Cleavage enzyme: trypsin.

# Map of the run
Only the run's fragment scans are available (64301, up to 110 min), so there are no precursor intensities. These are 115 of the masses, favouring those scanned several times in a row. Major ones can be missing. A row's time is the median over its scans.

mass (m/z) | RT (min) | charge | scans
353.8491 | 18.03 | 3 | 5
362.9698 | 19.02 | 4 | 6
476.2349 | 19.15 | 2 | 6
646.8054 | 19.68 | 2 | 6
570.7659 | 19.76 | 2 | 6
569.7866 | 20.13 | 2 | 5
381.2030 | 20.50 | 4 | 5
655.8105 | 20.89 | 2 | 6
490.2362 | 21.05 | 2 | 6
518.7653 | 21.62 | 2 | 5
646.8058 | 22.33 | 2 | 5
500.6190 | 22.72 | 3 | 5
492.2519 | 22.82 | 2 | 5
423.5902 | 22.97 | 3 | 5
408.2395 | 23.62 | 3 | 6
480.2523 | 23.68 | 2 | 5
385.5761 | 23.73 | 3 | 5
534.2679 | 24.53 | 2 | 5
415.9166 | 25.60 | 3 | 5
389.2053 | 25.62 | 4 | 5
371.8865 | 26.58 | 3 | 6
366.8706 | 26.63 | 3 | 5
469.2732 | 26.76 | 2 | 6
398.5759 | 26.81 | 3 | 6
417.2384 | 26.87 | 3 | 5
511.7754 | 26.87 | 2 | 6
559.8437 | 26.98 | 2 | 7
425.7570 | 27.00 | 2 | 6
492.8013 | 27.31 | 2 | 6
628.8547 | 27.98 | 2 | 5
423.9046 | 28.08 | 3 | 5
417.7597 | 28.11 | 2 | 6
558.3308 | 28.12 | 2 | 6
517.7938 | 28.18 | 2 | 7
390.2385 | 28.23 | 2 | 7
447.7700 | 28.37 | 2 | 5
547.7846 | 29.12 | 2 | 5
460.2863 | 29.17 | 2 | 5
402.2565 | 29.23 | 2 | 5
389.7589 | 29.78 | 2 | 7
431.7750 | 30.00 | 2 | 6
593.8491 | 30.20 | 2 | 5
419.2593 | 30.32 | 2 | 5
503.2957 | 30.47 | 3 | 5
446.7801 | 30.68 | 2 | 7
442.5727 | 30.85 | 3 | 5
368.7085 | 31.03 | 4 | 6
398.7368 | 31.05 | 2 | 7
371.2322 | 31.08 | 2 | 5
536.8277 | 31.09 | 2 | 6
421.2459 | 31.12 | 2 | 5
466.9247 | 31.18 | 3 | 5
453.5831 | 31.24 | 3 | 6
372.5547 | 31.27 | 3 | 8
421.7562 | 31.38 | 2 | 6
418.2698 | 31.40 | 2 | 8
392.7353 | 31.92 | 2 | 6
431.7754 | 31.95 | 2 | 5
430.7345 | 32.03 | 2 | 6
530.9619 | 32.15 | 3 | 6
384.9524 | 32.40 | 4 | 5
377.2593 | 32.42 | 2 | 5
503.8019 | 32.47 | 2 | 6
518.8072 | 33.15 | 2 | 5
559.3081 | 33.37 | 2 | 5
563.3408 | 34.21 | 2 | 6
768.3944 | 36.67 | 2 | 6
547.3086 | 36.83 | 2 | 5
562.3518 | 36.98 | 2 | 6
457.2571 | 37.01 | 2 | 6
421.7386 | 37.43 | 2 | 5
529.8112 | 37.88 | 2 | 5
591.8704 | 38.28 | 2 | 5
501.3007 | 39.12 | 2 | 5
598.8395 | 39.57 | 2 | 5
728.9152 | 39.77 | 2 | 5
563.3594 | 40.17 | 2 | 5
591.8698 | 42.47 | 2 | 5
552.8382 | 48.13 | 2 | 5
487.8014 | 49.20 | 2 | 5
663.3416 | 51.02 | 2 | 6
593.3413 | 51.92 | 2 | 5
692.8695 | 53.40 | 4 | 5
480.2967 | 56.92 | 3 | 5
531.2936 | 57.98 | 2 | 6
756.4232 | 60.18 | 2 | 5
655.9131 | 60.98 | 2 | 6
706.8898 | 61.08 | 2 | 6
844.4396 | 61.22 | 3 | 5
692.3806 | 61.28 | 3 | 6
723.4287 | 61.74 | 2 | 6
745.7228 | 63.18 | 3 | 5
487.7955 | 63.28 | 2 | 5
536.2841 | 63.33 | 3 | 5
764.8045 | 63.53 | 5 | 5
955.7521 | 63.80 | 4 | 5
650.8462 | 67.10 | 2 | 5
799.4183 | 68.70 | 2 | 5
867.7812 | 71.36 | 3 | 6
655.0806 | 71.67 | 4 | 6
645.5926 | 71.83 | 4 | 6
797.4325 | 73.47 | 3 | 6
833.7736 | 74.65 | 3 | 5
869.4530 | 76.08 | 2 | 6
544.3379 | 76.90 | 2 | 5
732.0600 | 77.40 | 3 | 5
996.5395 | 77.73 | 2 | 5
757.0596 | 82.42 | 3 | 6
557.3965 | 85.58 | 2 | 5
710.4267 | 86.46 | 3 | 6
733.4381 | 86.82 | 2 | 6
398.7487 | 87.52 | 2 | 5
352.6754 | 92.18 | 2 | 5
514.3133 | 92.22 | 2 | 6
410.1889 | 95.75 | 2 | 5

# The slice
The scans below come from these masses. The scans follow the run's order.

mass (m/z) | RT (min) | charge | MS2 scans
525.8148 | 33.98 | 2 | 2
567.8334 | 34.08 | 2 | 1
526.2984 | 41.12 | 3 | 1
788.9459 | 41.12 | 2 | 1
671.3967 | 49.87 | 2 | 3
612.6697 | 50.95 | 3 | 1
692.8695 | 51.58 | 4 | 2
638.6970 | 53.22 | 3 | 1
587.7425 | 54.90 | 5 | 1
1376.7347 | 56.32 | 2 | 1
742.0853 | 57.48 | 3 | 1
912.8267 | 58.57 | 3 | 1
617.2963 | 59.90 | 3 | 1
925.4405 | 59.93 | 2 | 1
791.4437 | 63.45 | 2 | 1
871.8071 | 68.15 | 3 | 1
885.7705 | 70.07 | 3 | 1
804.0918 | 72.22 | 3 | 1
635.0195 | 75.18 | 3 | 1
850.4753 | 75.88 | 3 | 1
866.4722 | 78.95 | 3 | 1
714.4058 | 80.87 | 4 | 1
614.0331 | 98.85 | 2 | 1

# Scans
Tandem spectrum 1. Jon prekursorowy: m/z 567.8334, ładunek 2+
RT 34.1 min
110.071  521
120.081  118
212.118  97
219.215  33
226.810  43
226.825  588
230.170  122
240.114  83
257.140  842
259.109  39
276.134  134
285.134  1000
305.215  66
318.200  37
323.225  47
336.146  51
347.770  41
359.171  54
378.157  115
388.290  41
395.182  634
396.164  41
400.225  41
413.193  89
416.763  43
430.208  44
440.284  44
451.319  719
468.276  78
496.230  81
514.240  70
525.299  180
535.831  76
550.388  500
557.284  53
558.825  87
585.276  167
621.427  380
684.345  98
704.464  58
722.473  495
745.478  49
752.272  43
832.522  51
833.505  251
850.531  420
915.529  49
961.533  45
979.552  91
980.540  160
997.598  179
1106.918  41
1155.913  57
Assigned peaks: y1 +K[TMTpro] 451.319 | y2 +V 550.388 | y3 +A 621.427 | y4 +T 722.473 | y5 +Q 850.531 | y6 +F 997.598 | b2 +HF 285.134 | b3 +Q 413.193 | b4 +T 514.240 | b5 +A 585.276 | b6 +V 684.345 | y4-H2O 704.464 | y5-H2O 832.522 | y5-NH3 833.505 | y5-H2O(2+) 416.763 | b3-H2O 395.182 | b3-NH3 396.164 | b4-H2O 496.230 | a2 257.140 | a5 557.284 | precursor-H2O(2+) 558.825 | int. FQ 276.134 | immonium H 110.071 | immonium F 120.081 | intact tag 305.215
First choice: HFQTAVK[TMTpro] (0.99)

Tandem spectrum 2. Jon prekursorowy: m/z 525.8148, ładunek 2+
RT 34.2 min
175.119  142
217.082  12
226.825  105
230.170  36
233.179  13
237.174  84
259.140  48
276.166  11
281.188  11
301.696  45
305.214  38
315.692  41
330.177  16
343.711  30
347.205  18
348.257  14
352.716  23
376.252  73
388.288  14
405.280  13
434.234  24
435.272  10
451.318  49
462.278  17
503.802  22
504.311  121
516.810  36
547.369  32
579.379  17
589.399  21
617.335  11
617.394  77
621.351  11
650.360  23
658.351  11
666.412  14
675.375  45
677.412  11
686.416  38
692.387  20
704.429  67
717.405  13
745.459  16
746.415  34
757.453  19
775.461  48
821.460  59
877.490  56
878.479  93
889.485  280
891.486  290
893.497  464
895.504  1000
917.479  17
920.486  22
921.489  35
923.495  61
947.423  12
Assigned peaks: y1 +R 175.119 | y2 +T 276.166 | y3 +A 347.205 | y4 +S 434.234 | y6 +QL 675.375 | b1 +[TMTpro]-A 376.252 | b2 +Q 504.311 | b3 +L 617.394 | b4 +S 704.429 | b5 +A 775.461 | y2-NH3 259.140 | y3-NH3 330.177 | y6-NH3 658.351 | b4-H2O 686.416 | b5-H2O 757.453 | a1 348.257 | a3 589.399 | precursor-H2O(2+) 516.810 | intact tag 305.214
First choice: [TMTpro]-AQLSATR (0.99)

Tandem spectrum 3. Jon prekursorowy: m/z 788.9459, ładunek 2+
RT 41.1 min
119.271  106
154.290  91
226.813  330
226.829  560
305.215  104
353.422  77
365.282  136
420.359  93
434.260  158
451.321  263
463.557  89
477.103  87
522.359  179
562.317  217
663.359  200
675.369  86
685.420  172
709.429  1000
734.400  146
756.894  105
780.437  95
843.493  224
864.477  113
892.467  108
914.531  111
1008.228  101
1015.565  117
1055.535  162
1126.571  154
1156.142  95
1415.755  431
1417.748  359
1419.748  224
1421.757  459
Assigned peaks: y1 +K[TMTpro] 451.321 | y2 +A 522.359 | y3 +Y 685.420 | y5 +GT 843.493 | y6 +A 914.531 | y7 +T 1015.565 | b1 +[TMTpro]-E 434.260 | b2 +Q 562.317 | b3 +T 663.359 | b4 +A 734.400 | b6 +GT 892.467 | b7 +Y 1055.535 | b8 +A 1126.571 | a6 864.477 | precursor-NH3(2+) 780.437 | intact tag 305.215
First choice: [TMTpro]-EQTAGTYAK[TMTpro] (0.99)

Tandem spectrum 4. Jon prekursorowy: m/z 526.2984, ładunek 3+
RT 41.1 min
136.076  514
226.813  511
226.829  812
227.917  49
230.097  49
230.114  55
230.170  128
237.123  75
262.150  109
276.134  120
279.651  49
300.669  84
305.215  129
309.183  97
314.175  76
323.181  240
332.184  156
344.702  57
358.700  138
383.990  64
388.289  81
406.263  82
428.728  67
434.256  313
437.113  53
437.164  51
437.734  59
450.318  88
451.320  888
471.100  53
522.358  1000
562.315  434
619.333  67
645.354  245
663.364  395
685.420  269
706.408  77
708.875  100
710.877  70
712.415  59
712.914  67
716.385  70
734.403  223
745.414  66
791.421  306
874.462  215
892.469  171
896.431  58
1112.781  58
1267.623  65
The same neutral mass as scan 3, at another charge and at about the same time. The peaks in common include that scan's b1, b2, b3, b4, b6, y1, y2 and y3.
Assigned peaks: y1 +K[TMTpro] 451.320 | y2 +A 522.358 | y3 +Y 685.420 | b1 +[TMTpro]-E 434.256 | b2 +Q 562.315 | b3 +T 663.364 | b4 +A 734.403 | b5 +G 791.421 | b6 +T 892.469 | b3-H2O 645.354 | b4-H2O 716.385 | b6-H2O 874.462 | a1 406.263 | a4 706.408 | int. QT 230.114 | immonium Y 136.076 | intact tag 305.215
First choice: [TMTpro]-EQTAGTYAK[TMTpro] (0.99)

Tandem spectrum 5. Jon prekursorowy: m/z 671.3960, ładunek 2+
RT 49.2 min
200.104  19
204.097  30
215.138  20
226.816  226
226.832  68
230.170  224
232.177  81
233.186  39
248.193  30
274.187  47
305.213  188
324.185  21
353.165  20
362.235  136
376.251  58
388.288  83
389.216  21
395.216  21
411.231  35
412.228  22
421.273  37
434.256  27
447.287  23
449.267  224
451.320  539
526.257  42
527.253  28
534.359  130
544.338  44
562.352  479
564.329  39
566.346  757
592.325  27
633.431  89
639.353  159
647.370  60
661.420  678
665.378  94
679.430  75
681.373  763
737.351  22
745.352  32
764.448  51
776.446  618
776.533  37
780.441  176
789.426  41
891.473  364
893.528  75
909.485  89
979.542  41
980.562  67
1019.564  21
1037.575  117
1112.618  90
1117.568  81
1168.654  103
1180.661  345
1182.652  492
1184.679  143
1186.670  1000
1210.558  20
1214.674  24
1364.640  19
Assigned peaks: y1 +K[TMTpro] 451.320 | y2 +D 566.346 | y3 +N[Deamidated] 681.373 | y4 +V 780.441 | y5 +L 893.528 | y6 +S 980.562 | b1 +[TMTpro]-G 362.235 | b2 +S 449.267 | b3 +L 562.352 | b4 +V 661.420 | b5 +N[Deamidated] 776.446 | b6 +D 891.473 | b3-H2O 544.338 | a2 421.273 | a3 534.359 | intact tag 305.213
First choice: [TMTpro]-GSLVN[Deamidated]DK[TMTpro] (0.99)

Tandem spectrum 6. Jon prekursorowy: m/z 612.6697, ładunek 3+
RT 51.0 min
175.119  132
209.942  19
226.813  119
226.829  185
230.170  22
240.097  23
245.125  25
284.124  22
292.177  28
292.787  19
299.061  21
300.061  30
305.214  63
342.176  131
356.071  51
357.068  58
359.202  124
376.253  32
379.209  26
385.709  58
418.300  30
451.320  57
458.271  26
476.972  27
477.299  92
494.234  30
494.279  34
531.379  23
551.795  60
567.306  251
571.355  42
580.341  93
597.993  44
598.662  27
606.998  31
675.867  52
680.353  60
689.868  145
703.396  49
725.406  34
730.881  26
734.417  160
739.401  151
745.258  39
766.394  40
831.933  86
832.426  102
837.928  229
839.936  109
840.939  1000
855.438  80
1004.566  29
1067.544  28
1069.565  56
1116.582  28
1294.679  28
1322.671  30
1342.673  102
Assigned peaks: y1 +R 175.119 | y3 +PS 359.202 | y4 +V 458.271 | y5 +L 571.355 | y6 +Y 734.417 | y10(2+) 567.306 | y12(2+) +PE 680.353 | y13(2+) +T 730.881 | b1 +[TMTpro]-A 376.253 | b2 +T 477.299 | b4 +PE 703.396 | b7(2+) +GAR 494.279 | b8(2+) +D 551.795 | b10(2+) +YL 689.868 | b11(2+) +V 739.401 | y2-NH3 245.125 | y3-NH3 342.176 | y7-NH3 832.426 | y10-NH3 1116.582 | y12-NH3 1342.673 | precursor-NH3(3+) 606.998 | int. PEG 284.124 | intact tag 305.214
First choice: [TMTpro]-ATPEGARDYLVPSR (0.99)

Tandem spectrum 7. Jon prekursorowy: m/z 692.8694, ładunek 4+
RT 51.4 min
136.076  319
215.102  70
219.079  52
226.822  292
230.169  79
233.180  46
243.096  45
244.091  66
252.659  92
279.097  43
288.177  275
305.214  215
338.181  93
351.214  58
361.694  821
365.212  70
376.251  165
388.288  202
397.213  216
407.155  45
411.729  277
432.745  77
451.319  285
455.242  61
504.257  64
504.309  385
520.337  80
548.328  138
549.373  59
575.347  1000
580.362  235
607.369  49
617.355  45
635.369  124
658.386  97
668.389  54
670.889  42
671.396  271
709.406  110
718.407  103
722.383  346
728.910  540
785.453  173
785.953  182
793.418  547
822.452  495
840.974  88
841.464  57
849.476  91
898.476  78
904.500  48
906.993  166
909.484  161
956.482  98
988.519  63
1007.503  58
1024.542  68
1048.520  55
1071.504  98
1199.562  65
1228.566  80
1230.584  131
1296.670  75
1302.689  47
Assigned peaks: y1 +K[TMTpro] 451.319 | y2 +E 580.362 | y3 +E 709.406 | y4 +P[Oxidation] 822.452 | y4(2+) 411.729 | y5 +S 909.484 | y5(2+) 455.242 | y6(2+) +K[TMTpro] 671.396 | y7(2+) +D 728.910 | y8(2+) +I 785.453 | y9(2+) +Q 849.476 | y10(2+) +D 906.993 | y11(2+) +Y 988.519 | b1 +[TMTpro]-A 376.251 | b2 +Q 504.309 | b3 +A 575.347 | b4 +M[Oxidation] 722.383 | b5 +A 793.418 | b6 +Y 956.482 | b7 +D 1071.504 | b8 +Q 1199.562 | y9-NH3(2+) 840.974 | y10-NH3(2+) 898.476 | b4-CH4SO 658.386 | int. P[Oxidation]E-CO 215.102 | int. AM[Oxidation] 219.079 | int. P[Oxidation]E 243.096 | int. DQ 244.091 | int. YD 279.097 | int. YDQ 407.155 | int. K[TMTpro]S 520.337 | int. DK[TMTpro]S-H2O 617.355 | int. DK[TMTpro]S 635.369 | immonium Y 136.076 | intact tag 305.214 | y8(2+)+i 785.953
First choice: [TMTpro]-AQAM[Oxidation]AYDQIDK[TMTpro]SP[Oxidation]EEK[TMTpro] (0.90)

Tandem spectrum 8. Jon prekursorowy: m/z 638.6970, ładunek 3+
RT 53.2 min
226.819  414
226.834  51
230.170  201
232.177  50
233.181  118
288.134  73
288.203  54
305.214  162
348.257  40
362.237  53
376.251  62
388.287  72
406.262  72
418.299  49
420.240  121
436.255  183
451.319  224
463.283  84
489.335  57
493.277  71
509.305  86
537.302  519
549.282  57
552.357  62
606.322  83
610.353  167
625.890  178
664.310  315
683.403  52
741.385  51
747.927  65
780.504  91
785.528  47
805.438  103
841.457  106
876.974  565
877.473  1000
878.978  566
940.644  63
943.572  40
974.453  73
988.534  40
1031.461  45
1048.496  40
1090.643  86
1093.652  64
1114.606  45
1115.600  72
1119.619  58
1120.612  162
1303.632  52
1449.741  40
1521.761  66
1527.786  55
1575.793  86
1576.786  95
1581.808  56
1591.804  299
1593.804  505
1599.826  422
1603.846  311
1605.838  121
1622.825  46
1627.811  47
Assigned peaks: y1 +K[TMTpro] 451.319 | y3 +GK[TMTpro] 940.644 | y4(2+) +Y 552.357 | y5(2+) +F 625.890 | y6(2+) +D 683.403 | y7(2+) +E 747.927 | b1 +[TMTpro]-D 420.240 | b2 +E 549.282 | b3 +D 664.310 | b6 +FYG 1031.461 | intact tag 305.214
First choice: [TMTpro]-DEDFYGK[TMTpro]K[TMTpro] (0.90)

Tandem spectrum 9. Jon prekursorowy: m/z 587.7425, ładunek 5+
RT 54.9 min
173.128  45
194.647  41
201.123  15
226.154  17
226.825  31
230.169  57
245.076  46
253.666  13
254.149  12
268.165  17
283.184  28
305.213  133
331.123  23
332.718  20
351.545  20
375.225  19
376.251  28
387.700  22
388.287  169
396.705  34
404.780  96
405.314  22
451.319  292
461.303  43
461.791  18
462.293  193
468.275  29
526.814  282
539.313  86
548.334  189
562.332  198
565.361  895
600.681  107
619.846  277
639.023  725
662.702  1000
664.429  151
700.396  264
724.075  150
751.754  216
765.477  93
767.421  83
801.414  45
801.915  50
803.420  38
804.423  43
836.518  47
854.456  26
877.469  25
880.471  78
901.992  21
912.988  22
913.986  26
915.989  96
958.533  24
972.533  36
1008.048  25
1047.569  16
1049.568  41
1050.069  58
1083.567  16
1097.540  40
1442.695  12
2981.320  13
Assigned peaks: y1 +K[TMTpro] 451.319 | y2 +N 565.361 | y2(2+) 283.184 | y3 +V 664.429 | y3(2+) 332.718 | y4 +T 765.477 | y5 +A 836.518 | b1 +[TMTpro]-A 376.251 | b2(2+) +K[TMTpro] 404.780 | b3(2+) +D 462.293 | b4(2+) +E 526.814 | b5(2+) +A 562.332 | b6(2+) +D 619.846 | b8(3+) +EK[TMTpro] 600.681 | b9(3+) +D 639.023 | b10(3+) +A 662.702 | b11(3+) +I 700.396 | b12(3+) +A 724.075 | y2-NH3 548.334 | int. TV-CO 173.128 | int. TV 201.123 | int. DE 245.076 | intact tag 305.213
First choice: [TMTpro]-AK[TMTpro]DEADEK[TMTpro]DAIATVNK[TMTpro] (0.99)

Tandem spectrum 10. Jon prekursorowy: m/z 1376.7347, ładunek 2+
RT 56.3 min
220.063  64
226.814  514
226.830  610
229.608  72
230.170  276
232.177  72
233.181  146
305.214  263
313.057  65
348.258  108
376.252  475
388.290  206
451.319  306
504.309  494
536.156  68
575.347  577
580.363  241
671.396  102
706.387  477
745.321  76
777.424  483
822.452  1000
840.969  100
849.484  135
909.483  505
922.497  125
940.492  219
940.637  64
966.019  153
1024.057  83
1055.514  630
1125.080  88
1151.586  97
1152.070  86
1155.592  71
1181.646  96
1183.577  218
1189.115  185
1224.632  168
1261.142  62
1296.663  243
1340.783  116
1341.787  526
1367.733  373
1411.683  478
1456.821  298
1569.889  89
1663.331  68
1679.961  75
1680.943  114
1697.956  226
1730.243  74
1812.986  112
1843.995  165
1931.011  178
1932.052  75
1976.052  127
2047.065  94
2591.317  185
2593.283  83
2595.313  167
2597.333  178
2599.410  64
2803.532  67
Against scan 7, the neutral mass is about 15.99 Da lighter. Recurring here: scan 7's b1, b2, b3, y1, y2, y4, y5 and y9(2+). Moved by the same mass: scan 7's b4 to 706.387, b5 to 777.424, b6 to 940.492, b7 to 1055.514, b8 to 1183.577.
Assigned peaks: y1 +K[TMTpro] 451.319 | y2 +E 580.363 | y4 +P[Oxidation]E 822.452 | y5 +S 909.483 | y6 +K[TMTpro] 1341.787 | y7 +D 1456.821 | y8 +I 1569.889 | y9 +Q 1697.956 | y9(2+) 849.484 | y10 +D 1812.986 | y11 +Y 1976.052 | y12 +A 2047.065 | y12(2+) 1024.057 | y14(2+) +AM 1125.080 | y15(2+) +Q 1189.115 | b1 +[TMTpro]-A 376.252 | b2 +Q 504.309 | b3 +A 575.347 | b4 +M 706.387 | b5 +A 777.424 | b6 +Y 940.492 | b7 +D 1055.514 | b8 +Q 1183.577 | b9 +I 1296.663 | b10 +D 1411.683 | b11 +K[TMTpro] 1843.995 | b11(2+) 922.497 | b12 +S 1931.011 | b12(2+) 966.019 | b15(2+) +P[Oxidation]EE 1151.586 | y9-H2O 1679.961 | y9-NH3 1680.943 | y9-NH3(2+) 840.969 | a1 348.258 | precursor-H2O(2+) 1367.733 | intact tag 305.214
First choice: [TMTpro]-AQAMAYDQIDK[TMTpro]SP[Oxidation]EEK[TMTpro] (0.75); alternatively other (0.25)

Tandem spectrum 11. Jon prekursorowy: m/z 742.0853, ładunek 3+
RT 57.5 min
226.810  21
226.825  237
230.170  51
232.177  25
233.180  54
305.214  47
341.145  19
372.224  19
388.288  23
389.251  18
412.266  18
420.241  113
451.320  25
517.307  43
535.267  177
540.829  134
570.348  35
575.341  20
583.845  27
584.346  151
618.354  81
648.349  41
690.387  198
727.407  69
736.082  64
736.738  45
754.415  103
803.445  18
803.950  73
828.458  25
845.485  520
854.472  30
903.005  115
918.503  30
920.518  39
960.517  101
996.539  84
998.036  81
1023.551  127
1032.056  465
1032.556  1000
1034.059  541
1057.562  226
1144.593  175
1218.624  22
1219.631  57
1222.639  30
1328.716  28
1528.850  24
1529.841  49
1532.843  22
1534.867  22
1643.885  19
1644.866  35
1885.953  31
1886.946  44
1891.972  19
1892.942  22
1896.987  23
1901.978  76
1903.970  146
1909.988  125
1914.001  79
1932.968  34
Assigned peaks: y3 +TLR 389.251 | y4 +Q 517.307 | y5 +T 618.354 | y7 +QV 845.485 | y8 +D 960.517 | y9 +P 1057.562 | y10 +S 1144.593 | y13(2+) +DLK[TMTpro] 903.005 | b1 +[TMTpro]-D 420.241 | b2 +D 535.267 | b3 +L 648.349 | b4(2+) +K[TMTpro] 540.829 | b5(2+) +S 584.346 | b7(2+) +PD 690.387 | b8(2+) +Q 754.415 | b9(2+) +V 803.950 | b10(2+) +T 854.472 | b11(2+) +Q 918.503 | y3-NH3 372.224 | y7-NH3 828.458 | b5-H2O(2+) 575.341 | precursor-H2O(3+) 736.082 | int. PDQ 341.145 | intact tag 305.214
First choice: [TMTpro]-DDLK[TMTpro]SPDQVTQTLR (0.99)

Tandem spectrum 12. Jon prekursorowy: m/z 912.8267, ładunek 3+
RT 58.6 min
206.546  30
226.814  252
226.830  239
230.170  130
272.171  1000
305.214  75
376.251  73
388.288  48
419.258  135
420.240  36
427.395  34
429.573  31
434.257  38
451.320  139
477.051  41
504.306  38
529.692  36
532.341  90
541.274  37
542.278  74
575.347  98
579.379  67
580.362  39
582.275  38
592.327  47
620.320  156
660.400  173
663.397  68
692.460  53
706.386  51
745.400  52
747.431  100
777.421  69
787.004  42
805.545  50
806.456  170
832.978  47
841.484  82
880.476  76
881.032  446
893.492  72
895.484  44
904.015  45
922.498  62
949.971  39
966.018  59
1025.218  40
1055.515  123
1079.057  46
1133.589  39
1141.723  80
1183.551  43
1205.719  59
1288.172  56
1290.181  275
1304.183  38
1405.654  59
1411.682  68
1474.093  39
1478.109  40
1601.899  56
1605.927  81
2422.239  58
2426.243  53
Relative to scan 7, the neutral mass is about 31.99 Da lighter. Recurring here: scan 7's b1, b2, b3, y1 and y2.
Assigned peaks: y1 +K[TMTpro] 451.320 | y2 +E 580.362 | y4 +PE 806.456 | y5 +S 893.492 | y6(2+) +K[TMTpro] 663.397 | y9(2+) +QID 841.484 | b1 +[TMTpro]-A 376.251 | b2 +Q 504.306 | b3 +A 575.347 | b4 +M 706.386 | b5 +A 777.421 | b7 +YD 1055.515 | b10 +QID 1411.682 | b11(2+) +K[TMTpro] 922.498 | b12(2+) +S 966.018 | b14(2+) +PE 1079.057 | y9-NH3(2+) 832.978 | intact tag 305.214
First choice: [TMTpro]-AQAMAYDQIDK[TMTpro]SPEEK[TMTpro] (0.99)

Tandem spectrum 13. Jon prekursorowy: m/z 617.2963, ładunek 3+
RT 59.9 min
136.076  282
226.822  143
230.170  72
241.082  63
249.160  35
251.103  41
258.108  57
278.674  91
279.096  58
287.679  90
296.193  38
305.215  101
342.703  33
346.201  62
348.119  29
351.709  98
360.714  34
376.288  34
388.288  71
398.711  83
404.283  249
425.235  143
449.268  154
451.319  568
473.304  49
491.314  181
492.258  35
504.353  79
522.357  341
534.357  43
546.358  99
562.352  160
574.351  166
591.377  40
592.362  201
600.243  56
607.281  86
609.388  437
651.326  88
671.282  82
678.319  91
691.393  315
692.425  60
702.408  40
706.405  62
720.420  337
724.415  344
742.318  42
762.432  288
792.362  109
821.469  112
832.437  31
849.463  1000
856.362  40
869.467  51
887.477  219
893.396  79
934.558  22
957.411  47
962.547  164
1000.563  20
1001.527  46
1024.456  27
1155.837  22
Assigned peaks: y4 600.243 | y5 +A 671.282 | y6 +A 742.318 | y7 +N 856.362 | y8 +T 957.411 | b2 +[TMTpro]-GS 449.268 | b3 +I 562.352 | b4 +E 691.393 | b5 +A 762.432 | y5-CH4SO 607.281 | y6-CH4SO 678.319 | y7-CH4SO 792.362 | y9-CH4SO 1024.456 | a3 534.357 | immonium Y 136.076 | intact tag 305.215
First choice: [TMTpro]-GSIEAMTNAAM[Oxidation]YDR (0.99)

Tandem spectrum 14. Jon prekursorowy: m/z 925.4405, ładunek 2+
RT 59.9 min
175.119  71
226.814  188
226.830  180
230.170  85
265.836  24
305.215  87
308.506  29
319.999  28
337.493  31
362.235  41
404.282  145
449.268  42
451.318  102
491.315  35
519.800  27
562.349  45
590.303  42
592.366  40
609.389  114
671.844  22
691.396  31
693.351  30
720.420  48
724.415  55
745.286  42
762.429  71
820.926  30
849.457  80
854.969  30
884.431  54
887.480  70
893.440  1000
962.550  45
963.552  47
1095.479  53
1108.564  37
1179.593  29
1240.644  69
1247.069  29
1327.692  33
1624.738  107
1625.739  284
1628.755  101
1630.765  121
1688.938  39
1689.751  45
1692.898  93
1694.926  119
Same neutral mass as scan 13, at another charge and at about the same time. The peaks in common include scan 13's b2, b3, b4 and b5.
Assigned peaks: y1 +R 175.119 | b1 +[TMTpro]-G 362.235 | b2 +S 449.268 | b3 +I 562.349 | b4 +E 691.396 | b5 +A 762.429 | b8 +MTN 1108.564 | b9 +A 1179.593 | y10-CH4SO 1095.479 | precursor-CH4SO(2+) 893.440 | intact tag 305.215
First choice: [TMTpro]-GSIEAMTNAAM[Oxidation]YDR (0.90)

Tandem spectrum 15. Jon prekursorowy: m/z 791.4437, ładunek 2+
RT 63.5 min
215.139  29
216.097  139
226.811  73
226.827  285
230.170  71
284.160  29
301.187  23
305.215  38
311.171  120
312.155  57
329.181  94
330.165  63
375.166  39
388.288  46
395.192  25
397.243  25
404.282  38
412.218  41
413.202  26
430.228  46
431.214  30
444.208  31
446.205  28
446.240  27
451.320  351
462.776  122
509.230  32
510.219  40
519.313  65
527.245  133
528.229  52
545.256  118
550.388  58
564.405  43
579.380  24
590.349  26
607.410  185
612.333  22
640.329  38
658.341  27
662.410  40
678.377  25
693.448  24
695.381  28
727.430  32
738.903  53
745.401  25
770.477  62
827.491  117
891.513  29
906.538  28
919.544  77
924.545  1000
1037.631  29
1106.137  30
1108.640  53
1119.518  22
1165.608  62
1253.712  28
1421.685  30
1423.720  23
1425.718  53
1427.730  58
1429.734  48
Assigned peaks: y1 +K[TMTpro] 451.320 | y2 +V 550.388 | y3 +G 607.410 | y4 +Y 770.477 | y5 +G 827.491 | y6 +P 924.545 | y6(2+) 462.776 | y7 +I 1037.631 | y9 +TD 1253.712 | b2 +NT 216.097 | b3 +L 329.181 | b4 +T 430.228 | b5 +D 545.256 | b6 +I 658.341 | b3-H2O 311.171 | b3-NH3 312.155 | b4-H2O 412.218 | b4-NH3 413.202 | b5-H2O 527.245 | b5-NH3 528.229 | b6-H2O 640.329 | a3 301.187 | int. TL 215.139 | int. LTD 330.165 | int. PGYG 375.166 | int. TLTD 431.214 | intact tag 305.215
First choice: NTLTDIPGYGVK[TMTpro] (0.99)

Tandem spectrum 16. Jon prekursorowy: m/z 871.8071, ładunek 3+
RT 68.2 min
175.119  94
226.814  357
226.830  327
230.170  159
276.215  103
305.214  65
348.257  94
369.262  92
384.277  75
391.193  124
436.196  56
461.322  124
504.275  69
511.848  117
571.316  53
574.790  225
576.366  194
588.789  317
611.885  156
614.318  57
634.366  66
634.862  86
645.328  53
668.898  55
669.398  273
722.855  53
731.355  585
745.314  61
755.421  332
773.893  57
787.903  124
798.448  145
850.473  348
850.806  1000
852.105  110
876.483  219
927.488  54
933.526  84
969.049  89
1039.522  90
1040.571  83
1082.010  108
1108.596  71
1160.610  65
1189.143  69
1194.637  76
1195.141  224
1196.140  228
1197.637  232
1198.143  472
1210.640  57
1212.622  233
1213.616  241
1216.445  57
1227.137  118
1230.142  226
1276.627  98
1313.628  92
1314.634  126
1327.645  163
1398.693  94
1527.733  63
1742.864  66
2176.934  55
Assigned peaks: y1 +R 175.119 | y3 +NM[Oxidation] 436.196 | y11 1276.627 | b1(2+) +[TMTpro]-K[TMTpro] 369.262 | b3(2+) +AL 461.322 | b4(2+) +T 511.848 | b5(2+) +E 576.366 | b6(2+) +A 611.885 | b7(2+) +N[Deamidated] 669.398 | b9(2+) +GD 755.421 | b11(2+) +IE 876.483 | y6-H2O 731.355 | y7-CH4SO 798.448 | y8-CH4SO 927.488 | y9-CH4SO 1040.571 | y11-CH4SO 1212.622 | y12-CH4SO 1327.645 | y14-CH4SO 1527.733 | precursor-CH4SO(3+) 850.473 | intact tag 305.214 | precursor-CH4SO(3+)+i 850.806 | y11-CH4SO+i 1213.616
First choice: [TMTpro]-K[TMTpro]ALTEAN[Deamidated]GDIELAIENM[Oxidation]R (0.99)

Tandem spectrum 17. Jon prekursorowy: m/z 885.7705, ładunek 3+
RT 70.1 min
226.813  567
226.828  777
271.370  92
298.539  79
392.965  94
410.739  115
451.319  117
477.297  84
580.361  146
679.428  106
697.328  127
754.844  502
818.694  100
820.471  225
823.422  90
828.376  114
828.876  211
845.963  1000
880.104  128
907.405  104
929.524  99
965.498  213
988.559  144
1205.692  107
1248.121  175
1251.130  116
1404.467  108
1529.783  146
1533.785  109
Assigned peaks: y1 +K[TMTpro] 451.319 | y2 +E 580.361 | y3 +V 679.428 | y5 +SY 929.524 | b10(2+) 697.328 | b11(2+) +D 754.844 | b12(2+) +F 828.376 | b14(2+) +AS 907.405 | precursor-NH3(3+) 880.104 | b12(2+)+i 828.876
First choice: [TMTpro]-RMSEQGMGPDDFASYVEK[TMTpro] (0.90)

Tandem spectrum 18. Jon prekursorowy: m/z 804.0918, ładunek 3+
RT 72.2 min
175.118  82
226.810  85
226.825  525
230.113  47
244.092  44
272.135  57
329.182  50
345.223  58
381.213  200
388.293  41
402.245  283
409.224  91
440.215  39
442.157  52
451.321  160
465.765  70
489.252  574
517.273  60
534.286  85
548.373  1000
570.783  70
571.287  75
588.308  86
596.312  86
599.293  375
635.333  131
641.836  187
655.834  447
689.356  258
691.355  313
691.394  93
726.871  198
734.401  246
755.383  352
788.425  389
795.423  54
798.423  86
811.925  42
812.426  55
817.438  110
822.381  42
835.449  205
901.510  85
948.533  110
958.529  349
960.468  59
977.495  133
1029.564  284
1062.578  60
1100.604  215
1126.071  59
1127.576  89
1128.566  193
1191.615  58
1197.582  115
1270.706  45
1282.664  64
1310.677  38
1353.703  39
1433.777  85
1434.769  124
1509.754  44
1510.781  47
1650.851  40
Assigned peaks: y1 +R 175.118 | y3 +LN 402.245 | y4 +D 517.273 | y5 +A 588.308 | y6 +T 689.356 | y7 +V 788.425 | y8 +I 901.510 | y9 +G 958.529 | y10 +A 1029.564 | y11 +A 1100.604 | y13 +GL 1270.706 | y14 +Y 1433.777 | b4(2+) 381.213 | b6 +TD 977.495 | b6(2+) 489.252 | b7(2+) +Y 570.783 | b8 +G 1197.582 | b8(2+) 599.293 | b9(2+) +L 655.834 | b10(2+) +A 691.355 | b11(2+) +A 726.871 | b12 +G 1509.754 | b12(2+) 755.383 | b13(2+) +I 811.925 | y2-NH3 272.135 | y5-NH3 571.287 | b6-NH3 960.468 | precursor-NH3(3+) 798.423 | b13(2+)+i 812.426 | y14+i 1434.769
First choice: [TMTpro]-RANDTDYGLAAGIVTADLNR (0.99)
Probably co-isolated: [TMTpro]-GGDTVTLNETDLTQIPK[TMTpro] (3+, m/z 804.12): y1 451.321 | b3 534.286 | y2 548.373 | b4 635.333 | b5 734.401 | b6 835.449 | b7 948.533 | b8 1062.578 | b9 1191.615

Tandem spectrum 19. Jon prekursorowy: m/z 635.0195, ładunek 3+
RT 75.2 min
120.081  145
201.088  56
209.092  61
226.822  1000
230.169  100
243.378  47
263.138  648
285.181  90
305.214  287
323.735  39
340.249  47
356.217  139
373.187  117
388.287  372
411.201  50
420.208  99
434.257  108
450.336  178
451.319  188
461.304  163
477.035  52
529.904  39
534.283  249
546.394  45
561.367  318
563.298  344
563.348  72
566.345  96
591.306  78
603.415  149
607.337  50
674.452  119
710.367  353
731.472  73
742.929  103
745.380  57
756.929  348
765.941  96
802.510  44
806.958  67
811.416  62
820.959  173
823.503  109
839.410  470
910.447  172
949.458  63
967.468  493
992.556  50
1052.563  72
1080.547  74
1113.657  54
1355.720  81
Assigned peaks: y2 +PF 263.138 | y4 +K[TMTpro]Q 823.503 | b1 +[TMTpro]-E 434.257 | b2 +E 563.298 | b3 +F 710.367 | b4 +E 839.410 | b5 +A 910.447 | b6 +G 967.468 | b7 +I 1080.547 | b8(2+) +K[TMTpro] 756.929 | b9(2+) +Q 820.959 | y3-H2O 373.187 | b6-H2O 949.458 | a4 811.416 | a7 1052.563 | int. EA 201.088 | int. IK[TMTpro] 546.394 | int. K[TMTpro]Q 561.367 | int. GIK[TMTpro] 603.415 | int. IK[TMTpro]Q 674.452 | int. GIK[TMTpro]Q 731.472 | immonium F 120.081 | intact tag 305.214
First choice: [TMTpro]-EEFEAGIK[TMTpro]QPF (0.99)

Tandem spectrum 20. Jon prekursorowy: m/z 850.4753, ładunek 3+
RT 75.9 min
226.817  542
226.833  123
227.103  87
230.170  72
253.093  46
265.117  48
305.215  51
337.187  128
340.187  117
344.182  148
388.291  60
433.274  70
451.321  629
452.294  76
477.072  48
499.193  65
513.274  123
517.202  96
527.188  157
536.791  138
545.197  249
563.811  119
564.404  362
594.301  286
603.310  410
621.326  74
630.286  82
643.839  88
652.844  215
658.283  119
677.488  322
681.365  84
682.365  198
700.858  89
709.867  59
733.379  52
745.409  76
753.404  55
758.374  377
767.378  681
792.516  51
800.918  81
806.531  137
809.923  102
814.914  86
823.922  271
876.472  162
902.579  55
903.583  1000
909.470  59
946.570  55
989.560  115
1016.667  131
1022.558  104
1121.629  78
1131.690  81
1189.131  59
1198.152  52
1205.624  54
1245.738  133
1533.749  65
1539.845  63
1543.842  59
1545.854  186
Assigned peaks: y1 +K[TMTpro] 451.321 | y2 +L 564.404 | y3 +L 677.488 | y4 +E 806.531 | y5 +P 903.583 | y5(2+) 452.294 | y6 +L 1016.667 | y7 +D 1131.690 | y8 +N 1245.738 | y11(2+) +K[TMTpro]DV 946.570 | b4 545.197 | b5 +I 658.283 | b7(2+) +K[TMTpro]D 603.310 | b8(2+) +V 652.844 | b9(2+) +N 709.867 | b10 +D 1533.749 | b10(2+) 767.378 | b11(2+) +L 823.922 | b4-H2O 527.188 | b6-H2O(2+) 536.791 | b7-H2O(2+) 594.301 | b8-H2O(2+) 643.839 | b9-H2O(2+) 700.858 | b10-H2O(2+) 758.374 | b11-H2O(2+) 814.914 | a2 265.117 | a4 517.202 | a5 630.286 | int. PE 227.103 | int. DH 253.093 | int. LPE 340.187 | intact tag 305.215
First choice: EYDHIK[TMTpro]DVNDLPELLK[TMTpro] (0.99)

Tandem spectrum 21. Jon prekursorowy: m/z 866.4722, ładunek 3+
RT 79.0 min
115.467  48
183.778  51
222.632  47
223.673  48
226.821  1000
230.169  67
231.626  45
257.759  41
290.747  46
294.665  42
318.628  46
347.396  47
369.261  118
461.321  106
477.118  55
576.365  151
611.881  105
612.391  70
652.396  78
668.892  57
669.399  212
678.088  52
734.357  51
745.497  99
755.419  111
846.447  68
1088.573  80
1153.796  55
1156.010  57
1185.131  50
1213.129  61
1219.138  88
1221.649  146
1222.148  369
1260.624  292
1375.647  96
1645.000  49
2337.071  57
Relative to scan 16, this peptide measures about 16.00 Da lighter. Recurring here: that scan's b1(2+), b3(2+), b5(2+), b6(2+), b7(2+) and b9(2+). Moved by the same mass: scan 16's y11 to 1260.624.
Assigned peaks: y7 846.447 | y9 +IE 1088.573 | y11 +GD 1260.624 | y12 +N[Deamidated] 1375.647 | b1(2+) +[TMTpro]-K[TMTpro] 369.261 | b3(2+) +AL 461.321 | b5(2+) +TE 576.365 | b6(2+) +A 611.881 | b7(2+) +N[Deamidated] 669.399 | b9(2+) +GD 755.419
First choice: [TMTpro]-K[TMTpro]ALTEAN[Deamidated]GDIELAIENMR (0.90)

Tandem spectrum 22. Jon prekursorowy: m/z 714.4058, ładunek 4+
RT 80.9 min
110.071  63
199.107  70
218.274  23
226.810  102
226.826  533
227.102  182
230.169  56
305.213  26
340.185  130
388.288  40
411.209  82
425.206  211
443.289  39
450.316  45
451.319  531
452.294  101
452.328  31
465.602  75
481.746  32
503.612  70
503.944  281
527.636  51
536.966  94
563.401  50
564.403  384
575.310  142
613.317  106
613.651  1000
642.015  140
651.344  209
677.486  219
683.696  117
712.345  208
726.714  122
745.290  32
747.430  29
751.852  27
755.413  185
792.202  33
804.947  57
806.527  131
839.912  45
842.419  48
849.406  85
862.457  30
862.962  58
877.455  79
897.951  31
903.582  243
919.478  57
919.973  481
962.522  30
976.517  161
Compared with scan 20, the neutral mass is about 305.19 Da heavier. The peaks in common include that scan's y1, y2, y3, y4, y5 and y5(2+). Moved by the same mass, divided by the ion's charge: scan 20's b9(2+) to 862.457, b10(2+) to 919.973, b11(2+) to 976.517.
Assigned peaks: y1 +K[TMTpro] 451.319 | y2 +L 564.403 | y3 +L 677.486 | y4 +E 806.527 | y5 +P 903.582 | y5(2+) 452.294 | b3 +[TMTpro]-EYD 712.345 | b4 +H 849.406 | b4(2+) 425.206 | b5(2+) +I 481.746 | b6(3+) +K[TMTpro] 465.602 | b7(2+) +D 755.413 | b7(3+) 503.944 | b8(2+) +V 804.947 | b8(3+) 536.966 | b9(2+) +N[Deamidated] 862.457 | b9(3+) 575.310 | b10(2+) +D 919.973 | b10(3+) 613.651 | b11(2+) +L 976.517 | b11(3+) 651.344 | b12(3+) +P 683.696 | b13(3+) +E 726.714 | y5-H2O(2+) 443.289 | int. PE-CO 199.107 | int. PE 227.102 | int. LPE 340.185 | immonium H 110.071 | intact tag 305.213 | b9(2+)+i 862.962
First choice: [TMTpro]-EYDHIK[TMTpro]DVN[Deamidated]DLPELLK[TMTpro] (0.98)

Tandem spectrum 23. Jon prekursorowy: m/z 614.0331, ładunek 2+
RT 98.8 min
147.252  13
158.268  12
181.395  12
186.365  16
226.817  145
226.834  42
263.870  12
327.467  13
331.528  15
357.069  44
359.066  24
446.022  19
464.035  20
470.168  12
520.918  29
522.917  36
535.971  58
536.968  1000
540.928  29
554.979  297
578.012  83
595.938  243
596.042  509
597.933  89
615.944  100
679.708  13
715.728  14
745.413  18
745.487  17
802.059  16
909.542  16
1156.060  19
Assigned peaks: no assignments
First choice: not identified

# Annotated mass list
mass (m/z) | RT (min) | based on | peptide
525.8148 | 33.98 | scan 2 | [TMTpro]-AQLSATR
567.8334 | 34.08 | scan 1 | HFQTAVK[TMTpro]
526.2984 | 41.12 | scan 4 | [TMTpro]-EQTAGTYAK[TMTpro]
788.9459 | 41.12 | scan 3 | [TMTpro]-EQTAGTYAK[TMTpro]
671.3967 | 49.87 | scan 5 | [TMTpro]-GSLVN[Deamidated]DK[TMTpro]
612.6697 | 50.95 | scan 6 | [TMTpro]-ATPEGARDYLVPSR
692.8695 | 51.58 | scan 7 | [TMTpro]-AQAM[Oxidation]AYDQIDK[TMTpro]SP[Oxidation]EEK[TMTpro]
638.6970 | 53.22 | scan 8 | [TMTpro]-DEDFYGK[TMTpro]K[TMTpro]
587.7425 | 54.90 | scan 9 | [TMTpro]-AK[TMTpro]DEADEK[TMTpro]DAIATVNK[TMTpro]
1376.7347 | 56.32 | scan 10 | [TMTpro]-AQAMAYDQIDK[TMTpro]SP[Oxidation]EEK[TMTpro] (uncertain)
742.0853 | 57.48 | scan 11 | [TMTpro]-DDLK[TMTpro]SPDQVTQTLR
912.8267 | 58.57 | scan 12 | [TMTpro]-AQAMAYDQIDK[TMTpro]SPEEK[TMTpro]
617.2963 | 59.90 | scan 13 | [TMTpro]-GSIEAMTNAAM[Oxidation]YDR
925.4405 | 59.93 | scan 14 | [TMTpro]-GSIEAMTNAAM[Oxidation]YDR
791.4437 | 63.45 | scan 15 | NTLTDIPGYGVK[TMTpro]
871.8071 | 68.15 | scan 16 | [TMTpro]-K[TMTpro]ALTEAN[Deamidated]GDIELAIENM[Oxidation]R
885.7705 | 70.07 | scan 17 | [TMTpro]-RMSEQGMGPDDFASYVEK[TMTpro]
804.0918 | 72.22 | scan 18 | [TMTpro]-RANDTDYGLAAGIVTADLNR
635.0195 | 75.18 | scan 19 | [TMTpro]-EEFEAGIK[TMTpro]QPF
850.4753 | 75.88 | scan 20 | EYDHIK[TMTpro]DVNDLPELLK[TMTpro]
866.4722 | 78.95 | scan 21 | [TMTpro]-K[TMTpro]ALTEAN[Deamidated]GDIELAIENMR
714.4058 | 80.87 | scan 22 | [TMTpro]-EYDHIK[TMTpro]DVN[Deamidated]DLPELLK[TMTpro]
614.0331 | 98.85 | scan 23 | unknown